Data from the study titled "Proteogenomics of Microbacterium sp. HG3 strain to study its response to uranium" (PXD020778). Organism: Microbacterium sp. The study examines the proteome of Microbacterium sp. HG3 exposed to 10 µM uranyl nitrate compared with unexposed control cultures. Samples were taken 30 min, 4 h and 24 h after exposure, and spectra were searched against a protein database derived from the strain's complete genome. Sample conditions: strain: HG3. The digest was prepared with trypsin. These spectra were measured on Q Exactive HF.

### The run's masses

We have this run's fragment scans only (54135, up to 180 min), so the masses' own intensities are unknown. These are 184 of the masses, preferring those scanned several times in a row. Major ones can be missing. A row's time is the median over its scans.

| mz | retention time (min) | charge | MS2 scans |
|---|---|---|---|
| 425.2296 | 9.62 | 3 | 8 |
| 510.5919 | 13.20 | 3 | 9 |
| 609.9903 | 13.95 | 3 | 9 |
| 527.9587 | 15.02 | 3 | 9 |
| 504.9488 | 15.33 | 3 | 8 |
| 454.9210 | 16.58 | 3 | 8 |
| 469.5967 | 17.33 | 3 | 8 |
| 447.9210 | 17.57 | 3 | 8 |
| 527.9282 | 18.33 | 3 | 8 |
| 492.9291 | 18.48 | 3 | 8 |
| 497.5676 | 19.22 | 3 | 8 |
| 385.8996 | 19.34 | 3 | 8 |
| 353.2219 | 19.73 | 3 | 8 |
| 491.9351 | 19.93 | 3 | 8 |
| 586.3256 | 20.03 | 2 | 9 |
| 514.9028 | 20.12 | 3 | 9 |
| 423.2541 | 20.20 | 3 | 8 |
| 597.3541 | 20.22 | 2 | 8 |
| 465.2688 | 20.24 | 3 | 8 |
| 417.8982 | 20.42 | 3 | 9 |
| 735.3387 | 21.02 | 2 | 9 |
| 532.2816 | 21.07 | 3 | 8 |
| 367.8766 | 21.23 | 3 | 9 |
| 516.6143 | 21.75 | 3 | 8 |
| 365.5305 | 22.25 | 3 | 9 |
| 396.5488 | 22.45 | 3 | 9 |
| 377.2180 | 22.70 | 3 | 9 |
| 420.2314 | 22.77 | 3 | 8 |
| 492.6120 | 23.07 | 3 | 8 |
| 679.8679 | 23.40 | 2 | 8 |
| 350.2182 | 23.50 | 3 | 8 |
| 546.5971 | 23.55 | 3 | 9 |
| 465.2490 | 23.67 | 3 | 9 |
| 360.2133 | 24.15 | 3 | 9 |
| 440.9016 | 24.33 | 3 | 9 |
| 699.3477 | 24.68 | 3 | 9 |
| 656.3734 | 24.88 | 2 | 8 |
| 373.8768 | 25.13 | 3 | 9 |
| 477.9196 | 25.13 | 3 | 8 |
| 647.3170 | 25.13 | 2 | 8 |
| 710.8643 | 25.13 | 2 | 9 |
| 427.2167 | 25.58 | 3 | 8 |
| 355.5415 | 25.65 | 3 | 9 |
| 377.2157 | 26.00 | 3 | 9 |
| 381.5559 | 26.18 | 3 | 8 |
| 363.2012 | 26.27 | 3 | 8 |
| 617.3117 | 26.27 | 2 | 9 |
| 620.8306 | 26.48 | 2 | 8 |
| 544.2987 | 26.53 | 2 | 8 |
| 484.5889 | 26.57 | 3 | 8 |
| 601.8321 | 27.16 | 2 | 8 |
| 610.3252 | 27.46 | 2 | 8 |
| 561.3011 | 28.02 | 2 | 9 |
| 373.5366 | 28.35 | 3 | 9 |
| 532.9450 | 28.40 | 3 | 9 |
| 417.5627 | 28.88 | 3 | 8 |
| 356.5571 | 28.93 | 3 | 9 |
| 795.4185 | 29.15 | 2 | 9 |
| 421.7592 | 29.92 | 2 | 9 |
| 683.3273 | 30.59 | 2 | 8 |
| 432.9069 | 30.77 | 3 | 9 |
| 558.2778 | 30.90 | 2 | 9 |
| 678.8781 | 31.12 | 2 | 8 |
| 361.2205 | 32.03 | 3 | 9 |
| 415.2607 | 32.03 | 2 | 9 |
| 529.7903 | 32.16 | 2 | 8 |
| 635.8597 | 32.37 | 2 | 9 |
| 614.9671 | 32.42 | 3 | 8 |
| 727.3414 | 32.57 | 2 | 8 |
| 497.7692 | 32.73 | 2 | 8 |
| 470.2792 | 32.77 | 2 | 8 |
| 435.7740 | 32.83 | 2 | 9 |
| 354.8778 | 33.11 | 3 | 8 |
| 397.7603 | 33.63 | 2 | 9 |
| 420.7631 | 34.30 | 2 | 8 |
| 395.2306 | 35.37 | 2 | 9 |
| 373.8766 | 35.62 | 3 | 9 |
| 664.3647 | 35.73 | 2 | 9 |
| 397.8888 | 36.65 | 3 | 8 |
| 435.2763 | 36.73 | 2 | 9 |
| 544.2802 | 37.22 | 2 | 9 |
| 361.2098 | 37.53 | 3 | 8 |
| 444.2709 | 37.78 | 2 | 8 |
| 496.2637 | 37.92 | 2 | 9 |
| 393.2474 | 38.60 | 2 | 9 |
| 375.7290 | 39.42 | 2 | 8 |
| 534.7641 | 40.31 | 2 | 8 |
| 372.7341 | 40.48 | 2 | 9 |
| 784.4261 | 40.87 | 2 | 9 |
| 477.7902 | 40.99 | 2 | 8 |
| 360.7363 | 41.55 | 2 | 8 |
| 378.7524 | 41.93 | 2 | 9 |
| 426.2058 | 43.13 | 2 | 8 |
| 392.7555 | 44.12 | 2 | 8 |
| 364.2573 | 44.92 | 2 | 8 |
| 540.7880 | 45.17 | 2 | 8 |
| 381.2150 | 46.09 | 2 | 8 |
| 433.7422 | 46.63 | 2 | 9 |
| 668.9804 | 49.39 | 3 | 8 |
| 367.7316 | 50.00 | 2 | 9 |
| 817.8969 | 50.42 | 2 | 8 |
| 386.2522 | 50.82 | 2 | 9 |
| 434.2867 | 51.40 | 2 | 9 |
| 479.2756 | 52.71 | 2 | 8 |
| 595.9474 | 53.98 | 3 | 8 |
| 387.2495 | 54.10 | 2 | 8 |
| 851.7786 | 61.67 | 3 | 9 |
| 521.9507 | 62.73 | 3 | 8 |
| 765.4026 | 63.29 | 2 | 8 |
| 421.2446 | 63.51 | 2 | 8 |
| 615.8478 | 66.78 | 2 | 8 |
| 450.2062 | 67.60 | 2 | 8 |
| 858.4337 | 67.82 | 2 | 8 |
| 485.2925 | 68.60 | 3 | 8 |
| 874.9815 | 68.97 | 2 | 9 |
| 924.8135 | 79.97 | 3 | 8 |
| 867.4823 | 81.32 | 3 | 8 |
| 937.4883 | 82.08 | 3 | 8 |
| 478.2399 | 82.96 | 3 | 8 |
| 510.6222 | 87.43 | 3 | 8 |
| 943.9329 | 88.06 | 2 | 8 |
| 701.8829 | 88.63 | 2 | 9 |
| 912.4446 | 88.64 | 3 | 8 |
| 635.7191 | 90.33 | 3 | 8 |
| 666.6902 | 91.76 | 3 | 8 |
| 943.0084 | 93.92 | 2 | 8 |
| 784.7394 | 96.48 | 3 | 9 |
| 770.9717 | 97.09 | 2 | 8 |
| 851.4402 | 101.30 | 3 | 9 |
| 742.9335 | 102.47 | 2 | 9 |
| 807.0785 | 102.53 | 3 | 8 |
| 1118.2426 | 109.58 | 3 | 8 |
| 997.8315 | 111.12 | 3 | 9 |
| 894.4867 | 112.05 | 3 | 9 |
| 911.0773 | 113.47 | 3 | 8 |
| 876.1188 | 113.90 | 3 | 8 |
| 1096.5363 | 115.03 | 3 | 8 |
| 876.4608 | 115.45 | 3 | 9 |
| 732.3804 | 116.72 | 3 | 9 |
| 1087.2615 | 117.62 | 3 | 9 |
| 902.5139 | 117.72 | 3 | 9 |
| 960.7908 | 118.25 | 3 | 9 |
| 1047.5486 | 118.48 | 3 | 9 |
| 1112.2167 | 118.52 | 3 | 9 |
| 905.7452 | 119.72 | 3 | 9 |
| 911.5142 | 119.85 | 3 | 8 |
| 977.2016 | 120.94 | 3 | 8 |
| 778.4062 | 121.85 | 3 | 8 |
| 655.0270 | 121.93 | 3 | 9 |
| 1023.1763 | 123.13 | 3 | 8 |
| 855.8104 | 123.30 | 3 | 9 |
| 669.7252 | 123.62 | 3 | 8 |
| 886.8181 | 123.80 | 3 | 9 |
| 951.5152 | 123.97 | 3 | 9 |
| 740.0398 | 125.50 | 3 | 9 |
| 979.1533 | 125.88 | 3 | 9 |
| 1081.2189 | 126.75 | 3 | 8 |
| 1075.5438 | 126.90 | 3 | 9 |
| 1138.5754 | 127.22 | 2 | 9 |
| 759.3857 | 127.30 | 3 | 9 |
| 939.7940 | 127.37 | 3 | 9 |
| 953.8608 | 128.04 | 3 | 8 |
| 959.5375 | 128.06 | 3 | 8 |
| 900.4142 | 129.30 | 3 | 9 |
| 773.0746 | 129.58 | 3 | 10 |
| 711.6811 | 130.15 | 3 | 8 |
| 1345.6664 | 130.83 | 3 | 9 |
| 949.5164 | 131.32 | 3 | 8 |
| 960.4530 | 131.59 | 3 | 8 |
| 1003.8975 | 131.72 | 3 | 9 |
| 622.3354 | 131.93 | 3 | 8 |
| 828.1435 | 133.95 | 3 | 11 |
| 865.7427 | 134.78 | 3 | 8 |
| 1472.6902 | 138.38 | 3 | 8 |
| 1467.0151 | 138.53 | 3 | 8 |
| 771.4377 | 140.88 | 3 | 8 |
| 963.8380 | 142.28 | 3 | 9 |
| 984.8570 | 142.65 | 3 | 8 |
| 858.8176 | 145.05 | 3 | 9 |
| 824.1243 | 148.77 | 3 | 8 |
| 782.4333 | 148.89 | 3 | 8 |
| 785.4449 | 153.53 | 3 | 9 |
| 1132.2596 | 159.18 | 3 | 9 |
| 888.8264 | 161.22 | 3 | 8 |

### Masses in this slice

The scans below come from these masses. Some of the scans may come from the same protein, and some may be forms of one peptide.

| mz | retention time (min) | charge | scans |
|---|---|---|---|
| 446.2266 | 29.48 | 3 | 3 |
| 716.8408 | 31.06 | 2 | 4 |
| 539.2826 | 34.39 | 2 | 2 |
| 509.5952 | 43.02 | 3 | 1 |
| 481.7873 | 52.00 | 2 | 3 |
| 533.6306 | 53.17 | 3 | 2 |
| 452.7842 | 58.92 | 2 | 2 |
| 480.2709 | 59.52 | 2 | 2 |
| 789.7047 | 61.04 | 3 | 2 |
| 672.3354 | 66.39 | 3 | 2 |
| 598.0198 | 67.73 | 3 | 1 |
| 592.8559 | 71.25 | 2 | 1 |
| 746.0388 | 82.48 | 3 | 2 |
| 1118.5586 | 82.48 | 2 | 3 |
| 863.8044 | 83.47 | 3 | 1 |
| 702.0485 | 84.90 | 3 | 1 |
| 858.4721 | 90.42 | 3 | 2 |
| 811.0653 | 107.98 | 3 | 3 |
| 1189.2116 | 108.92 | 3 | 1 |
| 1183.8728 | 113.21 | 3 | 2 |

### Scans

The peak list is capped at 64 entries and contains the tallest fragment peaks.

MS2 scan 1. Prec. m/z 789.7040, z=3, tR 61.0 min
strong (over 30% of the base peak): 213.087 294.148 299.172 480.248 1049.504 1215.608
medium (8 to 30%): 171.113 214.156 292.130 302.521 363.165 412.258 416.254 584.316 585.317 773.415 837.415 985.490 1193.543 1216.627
Proposed peptide: VAQLPDFGAGAM(+15.99)SGPDGGSGVSVM(+15.99)K
Confidence in the match: fairly confident, 90%
Also possible: none
Source protein: Extracellular solute-binding protein (PWF71_02390, A0AAJ5VC53, Microbacterium maritypicum)
Peak annotations:
  294.148 y2
  480.248 y4
  837.415 y9
  1049.504 y11
  1193.543 y13
  171.113 b2
  299.172 b3
  412.258 b4
  416.254 y4-CH4SO
  773.415 y9-CH4SO
  985.490 y11-CH4SO
  213.087 int(PD)

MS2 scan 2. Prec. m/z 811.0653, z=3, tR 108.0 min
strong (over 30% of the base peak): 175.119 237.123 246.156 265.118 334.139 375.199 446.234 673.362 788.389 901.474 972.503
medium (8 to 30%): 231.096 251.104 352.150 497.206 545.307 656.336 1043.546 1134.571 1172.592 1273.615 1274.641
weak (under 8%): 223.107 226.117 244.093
Proposed peptide: TYSYLGPAGTFTEAALDQVAEAR
Confidence in the match: confident, 99%
Also possible: none
Source protein: Prephenate dehydratase (pheA, A0ACD4B4W1, Microbacterium maritypicum)
Peak annotations:
  175.119 y1
  246.156 y2
  375.199 y3
  446.234 y4
  545.307 y5
  673.362 y6
  788.389 y7
  901.474 y8
  972.503 y9
  1043.546 y10
  1172.592 y11
  265.118 b2
  352.150 b3
  656.336 y6-NH3
  334.139 b3-H2O
  497.206 b4-H2O
  237.123 a2
  223.107 int(YS-CO)
  226.117 int(GPA)
  231.096 int(TE)
  244.093 int(DQ)
  251.104 int(YS)

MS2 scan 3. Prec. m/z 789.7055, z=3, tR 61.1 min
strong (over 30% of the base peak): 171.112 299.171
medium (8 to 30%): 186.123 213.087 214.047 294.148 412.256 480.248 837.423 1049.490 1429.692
The same precursor as scan 1 and at about the same time. The peaks in common include that scan's b2, b3, b4, y2, y4, y9 and y11.
Proposed peptide: VAQLPDFGAGAM(+15.99)SGPDGGSGVSVM(+15.99)K
Confidence in the match: fairly confident, 90%
Also possible: none
Source protein: Extracellular solute-binding protein (PWF71_02390, A0AAJ5VC53, Microbacterium maritypicum)
Peak annotations:
  294.148 y2
  480.248 y4
  837.423 y9
  1049.490 y11
  171.112 b2
  299.171 b3
  412.256 b4
  213.087 int(PD)

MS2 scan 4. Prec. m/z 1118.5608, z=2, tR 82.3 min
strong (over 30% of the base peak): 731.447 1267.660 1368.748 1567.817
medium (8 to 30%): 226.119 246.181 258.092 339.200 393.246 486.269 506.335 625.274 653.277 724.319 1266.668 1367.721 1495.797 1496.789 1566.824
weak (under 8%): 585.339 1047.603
Proposed peptide: AGNGPC(+57.02)LAQTGYSEVPQLFVK
Confidence in the match: fairly confident, 90%
Also possible: none
Source protein: Extracellular solute-binding protein (PWF71_02390, A0AAJ5VC53, Microbacterium maritypicum)
Peak annotations:
  246.181 y2
  393.246 y3
  506.335 y4
  731.447 y6
  1266.668 y11
  1367.721 y12
  1495.797 y13
  1566.824 y14
  653.277 b7-NH3
  724.319 b8-NH3
  226.119 int(PQ)
  258.092 int(PC(+57.02))
  339.200 int(PQL)
  486.269 int(PQLF)
  585.339 int(PQLFV)

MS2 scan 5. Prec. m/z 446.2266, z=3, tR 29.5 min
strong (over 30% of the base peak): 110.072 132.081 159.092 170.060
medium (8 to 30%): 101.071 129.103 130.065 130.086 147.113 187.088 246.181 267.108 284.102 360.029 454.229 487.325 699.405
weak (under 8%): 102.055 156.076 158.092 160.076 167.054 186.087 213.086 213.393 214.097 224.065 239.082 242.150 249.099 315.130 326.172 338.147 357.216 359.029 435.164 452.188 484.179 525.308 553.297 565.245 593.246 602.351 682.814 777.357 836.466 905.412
Proposed peptide: WNAEHPDIQVK
Confidence in the match: confident, 99%
Also possible: none
Source protein: Extracellular solute-binding protein (PWF71_02390, A0AAJ5VC53, Microbacterium maritypicum)
Peak annotations:
  147.113 y1
  246.181 y2
  487.325 y4
  602.351 y5
  699.405 y6
  836.466 y7
  129.103 y1-H2O
  130.086 y1-NH3
  357.216 y3-NH3
  284.102 b2-NH3
  484.179 b4-NH3
  158.092 int(NA-CO)
  186.087 int(NA)
  213.086 int(PD)
  242.150 int(IQ)
  249.099 int(EH-H2O)
  267.108 int(EH)
  315.130 int(NAE)
  326.172 int(PDI)
  338.147 int(AEH)
  452.188 int(NAEH)
  454.229 int(PDIQ)
  553.297 int(PDIQV)
  101.071 imm(Q)
  102.055 imm(E)
  110.072 imm(H)
  159.092 imm(W)

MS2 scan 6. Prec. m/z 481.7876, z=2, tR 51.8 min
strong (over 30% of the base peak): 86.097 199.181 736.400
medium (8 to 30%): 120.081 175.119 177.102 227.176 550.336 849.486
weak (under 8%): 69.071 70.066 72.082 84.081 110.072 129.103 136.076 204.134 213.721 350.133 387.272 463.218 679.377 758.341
Proposed peptide: IIGEYLVR
Confidence in the match: confident, 99%
Also possible: none
Source protein: Prephenate dehydratase (pheA, A0ACD4B4W1, Microbacterium maritypicum)
Peak annotations:
  175.119 y1
  387.272 y3
  550.336 y4
  679.377 y5
  736.400 y6
  849.486 y7
  227.176 b2
  199.181 a2
  350.133 int(GEY)
  463.218 int(IGEY)
  72.082 imm(V)
  86.097 imm(L/I)
  136.076 imm(Y)

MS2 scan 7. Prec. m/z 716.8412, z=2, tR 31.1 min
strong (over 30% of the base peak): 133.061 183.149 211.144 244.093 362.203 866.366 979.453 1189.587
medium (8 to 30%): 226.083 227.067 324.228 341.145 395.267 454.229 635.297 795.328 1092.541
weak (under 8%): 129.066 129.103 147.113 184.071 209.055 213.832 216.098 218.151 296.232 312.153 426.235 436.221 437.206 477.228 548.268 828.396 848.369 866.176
Proposed peptide: DQPLIAC(+57.02)SADGSAK
Confidence in the match: confident, 99%
Also possible: none
Peak annotations:
  147.113 y1
  218.151 y2
  362.203 y4
  477.228 y5
  548.268 y6
  635.297 y7
  795.328 y8
  866.366 y9
  979.453 y10
  1092.541 y11
  1189.587 y12
  244.093 b2
  341.145 b3
  454.229 b4
  129.103 y1-H2O
  226.083 b2-H2O
  227.067 b2-NH3
  436.221 b4-H2O
  437.206 b4-NH3
  216.098 a2
  426.235 a4
  183.149 int(PL-CO)
  211.144 int(PL)
  324.228 int(PLI)
  395.267 int(PLIA)

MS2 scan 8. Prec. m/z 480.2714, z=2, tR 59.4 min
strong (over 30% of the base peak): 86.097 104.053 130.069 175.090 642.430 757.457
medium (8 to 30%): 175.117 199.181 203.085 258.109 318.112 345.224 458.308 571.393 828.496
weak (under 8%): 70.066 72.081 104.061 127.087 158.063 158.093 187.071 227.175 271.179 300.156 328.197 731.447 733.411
Proposed peptide: MADALLGIR
Confidence in the match: confident, 98%
Also possible: none
Source protein: Prephenate dehydratase (pheA, A0ACD4B4W1, Microbacterium maritypicum)
Peak annotations:
  175.117 y1
  345.224 y3
  458.308 y4
  571.393 y5
  642.430 y6
  757.457 y7
  828.496 y8
  203.085 b2
  318.112 b3
  158.093 y1-NH3
  271.179 y2-NH3
  328.197 y3-NH3
  175.090 a2
  187.071 int(AD)
  199.181 int(LL-CO)
  227.175 int(LL)
  258.109 int(ADA)
  300.156 int(DAL)
  86.097 imm(L/I)
  104.053 imm(M)

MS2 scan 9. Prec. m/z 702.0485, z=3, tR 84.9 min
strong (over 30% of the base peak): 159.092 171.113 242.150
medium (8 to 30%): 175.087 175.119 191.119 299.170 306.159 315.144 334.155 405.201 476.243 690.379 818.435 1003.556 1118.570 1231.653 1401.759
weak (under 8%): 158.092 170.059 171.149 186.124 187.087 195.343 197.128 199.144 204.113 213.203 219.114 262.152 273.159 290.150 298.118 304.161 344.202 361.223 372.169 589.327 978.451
Proposed peptide: VAAFWQGLLDGKQTLATER
Confidence in the match: fairly confident, 90%
Also possible: none
Source protein: Extracellular solute-binding protein (PWF71_02390, A0AAJ5VC53, Microbacterium maritypicum)
Peak annotations:
  175.119 y1
  304.161 y2
  405.201 y3
  476.243 y4
  589.327 y5
  690.379 y6
  818.435 y7
  1003.556 y9
  1118.570 y10
  1231.653 y11
  1401.759 y13
  171.113 b2
  242.150 b3
  158.092 y1-NH3
  186.124 int(GK)
  191.119 int(AF-CO)
  219.114 int(AF)
  290.150 int(AAF)
  299.170 int(QGL)
  306.159 int(FW-CO)
  315.144 int(WQ)
  334.155 int(FW)
  372.169 int(WQG)
  159.092 imm(W)

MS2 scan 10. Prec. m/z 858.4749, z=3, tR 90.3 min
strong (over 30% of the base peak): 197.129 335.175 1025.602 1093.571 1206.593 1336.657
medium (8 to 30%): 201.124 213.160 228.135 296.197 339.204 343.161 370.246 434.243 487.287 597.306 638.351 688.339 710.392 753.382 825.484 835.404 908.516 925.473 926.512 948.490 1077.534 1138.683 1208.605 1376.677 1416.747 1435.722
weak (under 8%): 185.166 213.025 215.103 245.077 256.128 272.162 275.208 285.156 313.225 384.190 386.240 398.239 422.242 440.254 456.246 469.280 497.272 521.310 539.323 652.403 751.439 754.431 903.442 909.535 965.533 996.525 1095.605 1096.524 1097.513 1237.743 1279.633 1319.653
Proposed peptide: SKGITPGIATVLVGADPASQLYVGMK
Confidence in the match: confident, 99%
Also possible: none
Peak annotations:
  335.175 y3
  434.243 y4
  597.306 y5
  710.392 y6
  925.473 y8
  996.525 y9
  1093.571 y10
  1208.605 y11
  1279.633 y12
  1336.657 y13
  1435.722 y14
  386.240 b4
  487.287 b5
  825.484 b9
  1025.602 b11
  1138.683 b12
  1237.743 b13
  256.128 b3-NH3
  469.280 b5-H2O
  908.516 b10-H2O
  185.166 int(VL-CO)
  201.124 int(TV)
  213.160 int(VL)
  272.162 int(GIT)
  339.204 int(PGIA)
  343.161 int(VGAD)
  384.190 int(PASQ)
  440.254 int(PGIAT)
  497.272 int(PASQL)
Probably co-isolated: LGGIGIEEIFAENQAR/2 at m/z 858.95, with b3 228.135, b5 398.239, y6 688.339, y7 835.404, y8 948.490, y9 1077.534, y11 1319.653, y12 1376.677

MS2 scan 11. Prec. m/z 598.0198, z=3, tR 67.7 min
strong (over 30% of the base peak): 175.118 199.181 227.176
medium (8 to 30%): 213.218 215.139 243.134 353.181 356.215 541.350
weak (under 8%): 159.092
Proposed peptide: LLEIQVLGNDRPGIVR
Confidence in the match: fairly confident, 90%
Also possible: none
Source protein: Amino acid-binding ACT protein (NMQ05_16120, A0ACD4B5G4, Microbacterium maritypicum)
Peak annotations:
  175.118 y1
  541.350 y5
  227.176 b2
  356.215 b3
  199.181 a2
  215.139 int(LE-CO)
  243.134 int(LE)

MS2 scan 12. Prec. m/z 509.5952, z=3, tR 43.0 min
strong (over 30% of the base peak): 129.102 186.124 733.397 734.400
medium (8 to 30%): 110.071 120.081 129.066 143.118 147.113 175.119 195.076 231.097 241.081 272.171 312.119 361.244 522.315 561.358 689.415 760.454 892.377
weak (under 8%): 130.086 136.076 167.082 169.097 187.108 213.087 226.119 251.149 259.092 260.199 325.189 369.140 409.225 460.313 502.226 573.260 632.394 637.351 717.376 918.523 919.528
Proposed peptide: DRTEAFDGILHPR
Confidence in the match: confident, 99%
Also possible: none
Source protein: Metal-dependent phosphoesterase (MLI01_17400, A0A4Y4B4T8, Microbacterium maritypicum)
Peak annotations:
  175.119 y1
  272.171 y2
  409.225 y3
  522.315 y4
  502.226 b4
  573.260 b5
  892.377 b8
  110.071 imm(H)
  120.081 imm(F)

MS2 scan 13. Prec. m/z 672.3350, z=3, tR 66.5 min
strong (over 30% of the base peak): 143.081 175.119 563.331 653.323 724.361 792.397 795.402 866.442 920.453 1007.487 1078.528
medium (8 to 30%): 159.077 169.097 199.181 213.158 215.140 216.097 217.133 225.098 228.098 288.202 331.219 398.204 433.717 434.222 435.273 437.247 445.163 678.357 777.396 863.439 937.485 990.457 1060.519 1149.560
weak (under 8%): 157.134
Proposed peptide: HSVLTDAAAAASGANDQFLR
Confidence in the match: confident, 99%
Also possible: none
Peak annotations:
  175.119 y1
  288.202 y2
  435.273 y3
  563.331 y4
  678.357 y5
  792.397 y6
  863.439 y7
  920.453 y8
  1007.487 y9
  1078.528 y10
  1149.560 y11
  225.098 b2
  437.247 b4
  653.323 b6
  724.361 b7
  795.402 b8
  398.204 b8++
  866.442 b9
  433.717 b9++
  937.485 b10
  990.457 y9-NH3
  1060.519 y10-H2O
  777.396 b8-H2O
  143.081 int(AA)
  159.077 int(AS)
  213.158 int(VL)
  215.140 int(LT)
  216.097 int(ASG)

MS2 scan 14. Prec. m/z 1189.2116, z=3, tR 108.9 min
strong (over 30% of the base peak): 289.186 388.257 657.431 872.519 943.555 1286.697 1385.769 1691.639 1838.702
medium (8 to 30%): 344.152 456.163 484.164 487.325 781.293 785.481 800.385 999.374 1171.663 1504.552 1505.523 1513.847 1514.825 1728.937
Proposed peptide: GC(+57.02)EHPAEAM(+15.99)EFNDWFNTQVDDLASQGLVVAAK
Confidence in the match: fairly confident, 90%
Also possible: none
Source protein: Extracellular solute-binding protein (PWF71_02390, A0AAJ5VC53, Microbacterium maritypicum)
Peak annotations:
  289.186 y3
  388.257 y4
  487.325 y5
  657.431 y7
  785.481 y8
  872.519 y9
  943.555 y10
  1171.663 y12
  1286.697 y13
  1385.769 y14
  1513.847 y15
  1728.937 y17
  484.164 b4
  781.293 b7
  999.374 b9
  1504.552 b13

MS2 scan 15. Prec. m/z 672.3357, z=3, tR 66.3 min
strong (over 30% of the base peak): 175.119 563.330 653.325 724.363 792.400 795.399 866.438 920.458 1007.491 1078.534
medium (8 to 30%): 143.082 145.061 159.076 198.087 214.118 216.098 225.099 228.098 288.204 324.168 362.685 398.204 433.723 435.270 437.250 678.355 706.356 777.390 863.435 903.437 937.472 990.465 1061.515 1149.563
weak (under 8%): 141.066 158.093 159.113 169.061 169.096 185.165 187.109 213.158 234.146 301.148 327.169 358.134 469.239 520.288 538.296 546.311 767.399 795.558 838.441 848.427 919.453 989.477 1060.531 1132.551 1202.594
The same precursor as scan 13 and at about the same time. Shared peaks include that scan's y4, y5, y6, y7, y8, y9, y10 and y11.
Proposed peptide: HSVLTDAAAAASGANDQFLR
Confidence in the match: confident, 99%
Also possible: none
Peak annotations:
  175.119 y1
  288.204 y2
  435.270 y3
  563.330 y4
  678.355 y5
  792.400 y6
  863.435 y7
  920.458 y8
  1007.491 y9
  1078.534 y10
  1149.563 y11
  225.099 b2
  324.168 b3
  437.250 b4
  538.296 b5
  653.325 b6
  327.169 b6++
  724.363 b7
  362.685 b7++
  795.399 b8
  398.204 b8++
  866.438 b9
  433.723 b9++
  937.472 b10
  469.239 b10++
  158.093 y1-NH3
  546.311 y4-NH3
  903.437 y8-NH3
  989.477 y9-H2O
  990.465 y9-NH3
  1132.551 y11-NH3
  1202.594 y12-H2O
  520.288 b5-H2O
  706.356 b7-H2O
  777.390 b8-H2O
  848.427 b9-H2O
  919.453 b10-H2O
  838.441 a9
  141.066 int(AS-H2O)
  143.082 int(AA)
  145.061 int(SG)
  159.076 int(AS)
  159.113 int(SV-CO)
  169.096 int(SV-H2O)
  185.165 int(VL-CO)
  187.109 int(SV)
  198.087 int(ASG-H2O)
  213.158 int(VL)
  214.118 int(AAA)
  216.098 int(ASG)
  358.134 int(NDQ)

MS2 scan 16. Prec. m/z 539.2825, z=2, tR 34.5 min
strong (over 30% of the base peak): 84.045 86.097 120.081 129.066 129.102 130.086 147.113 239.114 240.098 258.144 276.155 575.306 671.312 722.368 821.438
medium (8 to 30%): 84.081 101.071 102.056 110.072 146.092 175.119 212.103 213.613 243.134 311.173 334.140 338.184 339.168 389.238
Proposed peptide: QQVFGEIEK
Confidence in the match: confident, 99%
Also possible: none
Source protein: 3-hydroxyacyl-CoA dehydrogenase (MLI01_19590, A0A4Y4B9V7, Microbacterium maritypicum)
Peak annotations:
  147.113 y1
  276.155 y2
  389.238 y3
  575.306 y5
  722.368 y6
  821.438 y7
  129.102 y1-H2O
  130.086 y1-NH3
  258.144 y2-H2O
  239.114 b2-H2O
  240.098 b2-NH3
  338.184 b3-H2O
  339.168 b3-NH3
  671.312 b6-H2O
  101.071 a1
  243.134 int(EI)
  334.140 int(FGE)
  84.045 imm(E-H2O)
  84.081 imm(K-NH3)
  86.097 imm(L/I)
  102.056 imm(E)
  120.081 imm(F)

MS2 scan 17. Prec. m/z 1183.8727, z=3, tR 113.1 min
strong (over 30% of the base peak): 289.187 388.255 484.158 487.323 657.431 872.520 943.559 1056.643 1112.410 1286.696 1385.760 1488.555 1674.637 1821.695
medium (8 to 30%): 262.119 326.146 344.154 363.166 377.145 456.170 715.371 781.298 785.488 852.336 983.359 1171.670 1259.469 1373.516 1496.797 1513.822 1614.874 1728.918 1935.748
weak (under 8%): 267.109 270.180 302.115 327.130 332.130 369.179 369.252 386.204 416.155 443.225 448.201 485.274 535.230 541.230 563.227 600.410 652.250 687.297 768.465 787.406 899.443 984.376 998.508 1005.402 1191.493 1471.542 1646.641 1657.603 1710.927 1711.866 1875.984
Compared with scan 14, this peptide measures about 16.02 Da lighter. Shared peaks include scan 14's y8, y9, y10, y12, y13, y14, y15 and y17. Shifted by that mass: scan 14's b13 to 1488.555.
Proposed peptide: GC(+57.02)EHPAEAMEFNDWFNTQVDDLASQGLVVAAK
Confidence in the match: confident, 99%
Also possible: none
Source protein: Extracellular solute-binding protein (PWF71_02390, A0AAJ5VC53, Microbacterium maritypicum)
Peak annotations:
  289.187 y3
  388.255 y4
  487.323 y5
  600.410 y6
  657.431 y7
  785.488 y8
  872.520 y9
  943.559 y10
  1056.643 y11
  1171.670 y12
  1286.696 y13
  1385.760 y14
  1513.822 y15
  1614.874 y16
  1728.918 y17
  1875.984 y18
  484.158 b4
  652.250 b6
  781.298 b7
  852.336 b8
  1112.410 b10
  1259.469 b11
  1373.516 b12
  1488.555 b13
  1674.637 b14
  1821.695 b15
  1935.748 b16
  768.465 y8-NH3
  1496.797 y15-NH3
  1471.542 b13-NH3
  1657.603 b14-NH3
  456.170 a4
  1646.641 a14
  262.119 int(FN)
  267.109 int(EH)
  270.180 int(GLV)
  302.115 int(DW)
  326.146 int(NTQ-H2O)
  332.130 int(EAM)
  344.154 int(NTQ)
  363.166 int(FNT)
  369.179 int(PAEA)
  369.252 int(GLVV)
  377.145 int(FND)
  386.204 int(SQGL)
  416.155 int(NDW)
  443.225 int(NTQV)
  448.201 int(WFN)
  563.227 int(FNDW)

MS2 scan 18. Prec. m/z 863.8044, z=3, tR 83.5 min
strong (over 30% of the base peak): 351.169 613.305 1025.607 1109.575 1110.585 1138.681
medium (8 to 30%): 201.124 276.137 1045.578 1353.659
Compared with scan 10, this peptide measures about 15.99 Da heavier. Recurring here: that scan's b11 and b12. Shifted by that mass: that scan's y3 to 351.169, y5 to 613.305, y10 to 1109.575.
Proposed peptide: SKGITPGIATVLVGADPASQLYVGM(+15.99)K
Confidence in the match: tentative, 60%
Also possible: none
Peak annotations:
  351.169 y3
  613.305 y5
  1109.575 y10
  1025.607 b11
  1138.681 b12
  276.137 y2-H2O
  1045.578 y10-CH4SO
  201.124 int(TV)

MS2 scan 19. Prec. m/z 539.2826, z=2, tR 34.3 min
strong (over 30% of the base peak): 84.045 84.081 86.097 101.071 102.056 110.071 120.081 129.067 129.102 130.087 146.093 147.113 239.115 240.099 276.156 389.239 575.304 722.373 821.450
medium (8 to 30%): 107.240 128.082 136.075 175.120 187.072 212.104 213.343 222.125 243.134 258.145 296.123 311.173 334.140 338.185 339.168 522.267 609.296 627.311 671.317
Same precursor as scan 16 and at about the same time. Recurring here: scan 16's y1, y2, y3, y5, y6 and y7.
Proposed peptide: QQVFGEIEK
Confidence in the match: confident, 99%
Also possible: none
Source protein: 3-hydroxyacyl-CoA dehydrogenase (MLI01_19590, A0A4Y4B9V7, Microbacterium maritypicum)
Peak annotations:
  147.113 y1
  276.156 y2
  389.239 y3
  575.304 y5
  722.373 y6
  821.450 y7
  129.102 y1-H2O
  130.087 y1-NH3
  258.145 y2-H2O
  239.115 b2-H2O
  240.099 b2-NH3
  338.185 b3-H2O
  339.168 b3-NH3
  671.317 b6-H2O
  101.071 a1
  187.072 int(GE)
  243.134 int(EI)
  334.140 int(FGE)
  84.045 imm(E-H2O)
  84.081 imm(K-NH3)
  86.097 imm(L/I)
  102.056 imm(E)
  120.081 imm(F)

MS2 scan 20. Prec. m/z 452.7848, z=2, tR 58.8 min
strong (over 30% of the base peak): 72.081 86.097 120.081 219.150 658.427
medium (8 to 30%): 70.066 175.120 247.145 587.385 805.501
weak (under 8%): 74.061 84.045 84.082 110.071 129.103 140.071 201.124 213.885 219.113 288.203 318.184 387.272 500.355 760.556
Proposed peptide: VFASIVLR
Confidence in the match: confident, 99%
Also possible: none
Peak annotations:
  175.120 y1
  288.203 y2
  387.272 y3
  500.355 y4
  587.385 y5
  658.427 y6
  805.501 y7
  247.145 b2
  318.184 b3
  219.150 a2
  201.124 int(SI)
  219.113 int(FA)
  72.081 imm(V)
  86.097 imm(L/I)
  120.081 imm(F)

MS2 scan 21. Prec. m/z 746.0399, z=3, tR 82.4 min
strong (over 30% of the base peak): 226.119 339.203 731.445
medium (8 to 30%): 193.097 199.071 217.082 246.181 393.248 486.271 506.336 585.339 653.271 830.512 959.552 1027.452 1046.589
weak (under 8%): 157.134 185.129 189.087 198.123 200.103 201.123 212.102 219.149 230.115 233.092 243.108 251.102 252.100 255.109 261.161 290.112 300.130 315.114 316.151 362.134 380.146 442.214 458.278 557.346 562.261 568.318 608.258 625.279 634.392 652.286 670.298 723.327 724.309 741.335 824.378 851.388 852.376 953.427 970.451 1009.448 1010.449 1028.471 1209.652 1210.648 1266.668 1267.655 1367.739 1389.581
Same neutral mass as scan 4, in a different charge state and at about the same time. Shared peaks include scan 4's y2, y3, y4, y6 and y11.
Proposed peptide: AGNGPC(+57.02)LAQTGYSEVPQLFVK
Confidence in the match: confident, 99%
Also possible: none
Source protein: Extracellular solute-binding protein (PWF71_02390, A0AAJ5VC53, Microbacterium maritypicum)
Peak annotations:
  246.181 y2
  393.248 y3
  506.336 y4
  634.392 y5
  731.445 y6
  830.512 y7
  959.552 y8
  1046.589 y9
  1209.652 y10
  1266.668 y11
  243.108 b3
  300.130 b4
  670.298 b7
  741.335 b8
  970.451 b10
  652.286 b7-H2O
  653.271 b7-NH3
  723.327 b8-H2O
  724.309 b8-NH3
  851.388 b9-H2O
  1009.448 b11-H2O
  1389.581 b14-NH3
  157.134 int(LA-CO)
  185.129 int(LA)
  189.087 int(SE-CO)
  198.123 int(PQ-CO)
  199.071 int(SE-H2O)
  200.103 int(AQ)
  212.102 int(QT-H2O)
  217.082 int(SE)
  226.119 int(PQ)
  230.115 int(QT)
  233.092 int(YS-H2O)
  251.102 int(YS)
  261.161 int(LF)
  315.114 int(GPC(+57.02))
  316.151 int(SEV)
  339.203 int(PQL)
  362.134 int(YSE-H2O)
  380.146 int(YSE)
  442.214 int(PC(+57.02)LA)
  486.271 int(PQLF)
  585.339 int(PQLFV)
  1010.449 b11-H2O isotope
  1210.648 y10 isotope

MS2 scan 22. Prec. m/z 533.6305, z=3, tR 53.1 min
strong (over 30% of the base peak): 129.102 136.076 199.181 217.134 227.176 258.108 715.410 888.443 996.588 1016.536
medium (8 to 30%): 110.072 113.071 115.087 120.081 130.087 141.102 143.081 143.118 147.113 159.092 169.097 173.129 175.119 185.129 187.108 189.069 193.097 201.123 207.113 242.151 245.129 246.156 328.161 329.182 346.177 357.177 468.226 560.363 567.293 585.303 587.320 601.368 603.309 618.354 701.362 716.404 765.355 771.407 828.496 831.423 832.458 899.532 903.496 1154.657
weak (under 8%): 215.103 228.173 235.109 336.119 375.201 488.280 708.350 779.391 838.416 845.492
Proposed peptide: ILAADVKGDDLLEAR
Confidence in the match: confident, 99%
Also possible: none
Peak annotations:
  175.119 y1
  246.156 y2
  375.201 y3
  488.280 y4
  601.368 y5
  831.423 y7
  888.443 y8
  1016.536 y9
  227.176 b2
  199.181 a2
  258.108 int(AAD)
  357.177 int(AADV)

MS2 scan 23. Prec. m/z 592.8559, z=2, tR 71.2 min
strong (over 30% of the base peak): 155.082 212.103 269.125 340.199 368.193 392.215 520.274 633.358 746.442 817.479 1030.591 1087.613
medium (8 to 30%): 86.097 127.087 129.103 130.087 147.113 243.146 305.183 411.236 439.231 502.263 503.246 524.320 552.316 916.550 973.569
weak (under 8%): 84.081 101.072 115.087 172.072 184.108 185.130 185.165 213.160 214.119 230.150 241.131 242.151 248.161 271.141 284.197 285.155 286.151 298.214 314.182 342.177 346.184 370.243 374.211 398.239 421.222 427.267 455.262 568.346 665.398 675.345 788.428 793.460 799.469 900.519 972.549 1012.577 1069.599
Proposed peptide: VLALITLDNGR
Confidence in the match: fairly confident, 90%
Also possible: none
Source protein: 3-hydroxyacyl-CoA dehydrogenase (MLI01_19590, A0A4Y4B9V7, Microbacterium maritypicum)
Peak annotations:
  346.184 y3
  675.345 y6
  788.428 y7
  972.549 y9
  213.160 b2
  284.197 b3
  185.165 a2
  86.097 imm(L/I)

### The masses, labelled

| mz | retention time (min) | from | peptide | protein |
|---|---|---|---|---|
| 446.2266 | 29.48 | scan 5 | WNAEHPDIQVK | Extracellular solute-binding protein (A0AAJ5VC53) |
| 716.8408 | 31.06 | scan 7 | DQPLIAC(+57.02)SADGSAK | - |
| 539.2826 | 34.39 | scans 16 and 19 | QQVFGEIEK | 3-hydroxyacyl-CoA dehydrogenase (A0A4Y4B9V7) |
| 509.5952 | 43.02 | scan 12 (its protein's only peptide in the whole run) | DRTEAFDGILHPR | Metal-dependent phosphoesterase (A0A4Y4B4T8) (rests on one peptide) |
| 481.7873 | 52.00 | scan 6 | IIGEYLVR | pheA |
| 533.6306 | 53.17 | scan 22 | ILAADVKGDDLLEAR | - |
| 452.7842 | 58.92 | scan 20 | VFASIVLR | - |
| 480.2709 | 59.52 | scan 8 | MADALLGIR | pheA |
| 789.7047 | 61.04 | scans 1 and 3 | VAQLPDFGAGAM(+15.99)SGPDGGSGVSVM(+15.99)K | Extracellular solute-binding protein (A0AAJ5VC53) |
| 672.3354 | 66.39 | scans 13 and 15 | HSVLTDAAAAASGANDQFLR | - |
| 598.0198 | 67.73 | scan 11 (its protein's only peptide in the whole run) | LLEIQVLGNDRPGIVR | Amino acid-binding ACT protein (A0ACD4B5G4) (rests on one peptide) |
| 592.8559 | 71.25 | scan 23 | VLALITLDNGR | 3-hydroxyacyl-CoA dehydrogenase (A0A4Y4B9V7) |
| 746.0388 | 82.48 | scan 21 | AGNGPC(+57.02)LAQTGYSEVPQLFVK | Extracellular solute-binding protein (A0AAJ5VC53) |
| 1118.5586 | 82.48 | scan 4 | AGNGPC(+57.02)LAQTGYSEVPQLFVK | Extracellular solute-binding protein (A0AAJ5VC53) |
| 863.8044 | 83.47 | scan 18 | SKGITPGIATVLVGADPASQLYVGM(+15.99)K (uncertain) | - |
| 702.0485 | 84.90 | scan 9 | VAAFWQGLLDGKQTLATER | Extracellular solute-binding protein (A0AAJ5VC53) |
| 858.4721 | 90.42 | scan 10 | SKGITPGIATVLVGADPASQLYVGMK | - |
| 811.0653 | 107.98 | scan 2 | TYSYLGPAGTFTEAALDQVAEAR | pheA |
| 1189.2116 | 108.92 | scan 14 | GC(+57.02)EHPAEAM(+15.99)EFNDWFNTQVDDLASQGLVVAAK | Extracellular solute-binding protein (A0AAJ5VC53) |
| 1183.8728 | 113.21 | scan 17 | GC(+57.02)EHPAEAMEFNDWFNTQVDDLASQGLVVAAK | Extracellular solute-binding protein (A0AAJ5VC53) |

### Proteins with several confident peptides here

- Scans 1, 3, 4, 5, 9, 14, 17 and 21: 5 peptides of Extracellular solute-binding protein (PWF71_02390, A0AAJ5VC53, Microbacterium maritypicum). These scans cover residues 66-76, 97-117, 238-256 and 298-354 of its 437 residues.
- Scans 2, 6 and 8: 3 peptides of Prephenate dehydratase (pheA, A0ACD4B4W1, Microbacterium maritypicum). These scans cover residues 6-28, 80-87 and 257-265 of its 313 residues.
- Scans 16, 19 and 23: 2 peptides of 3-hydroxyacyl-CoA dehydrogenase (MLI01_19590, A0A4Y4B9V7, Microbacterium maritypicum). These scans cover residues 40-50 and 441-449 of its 718 residues.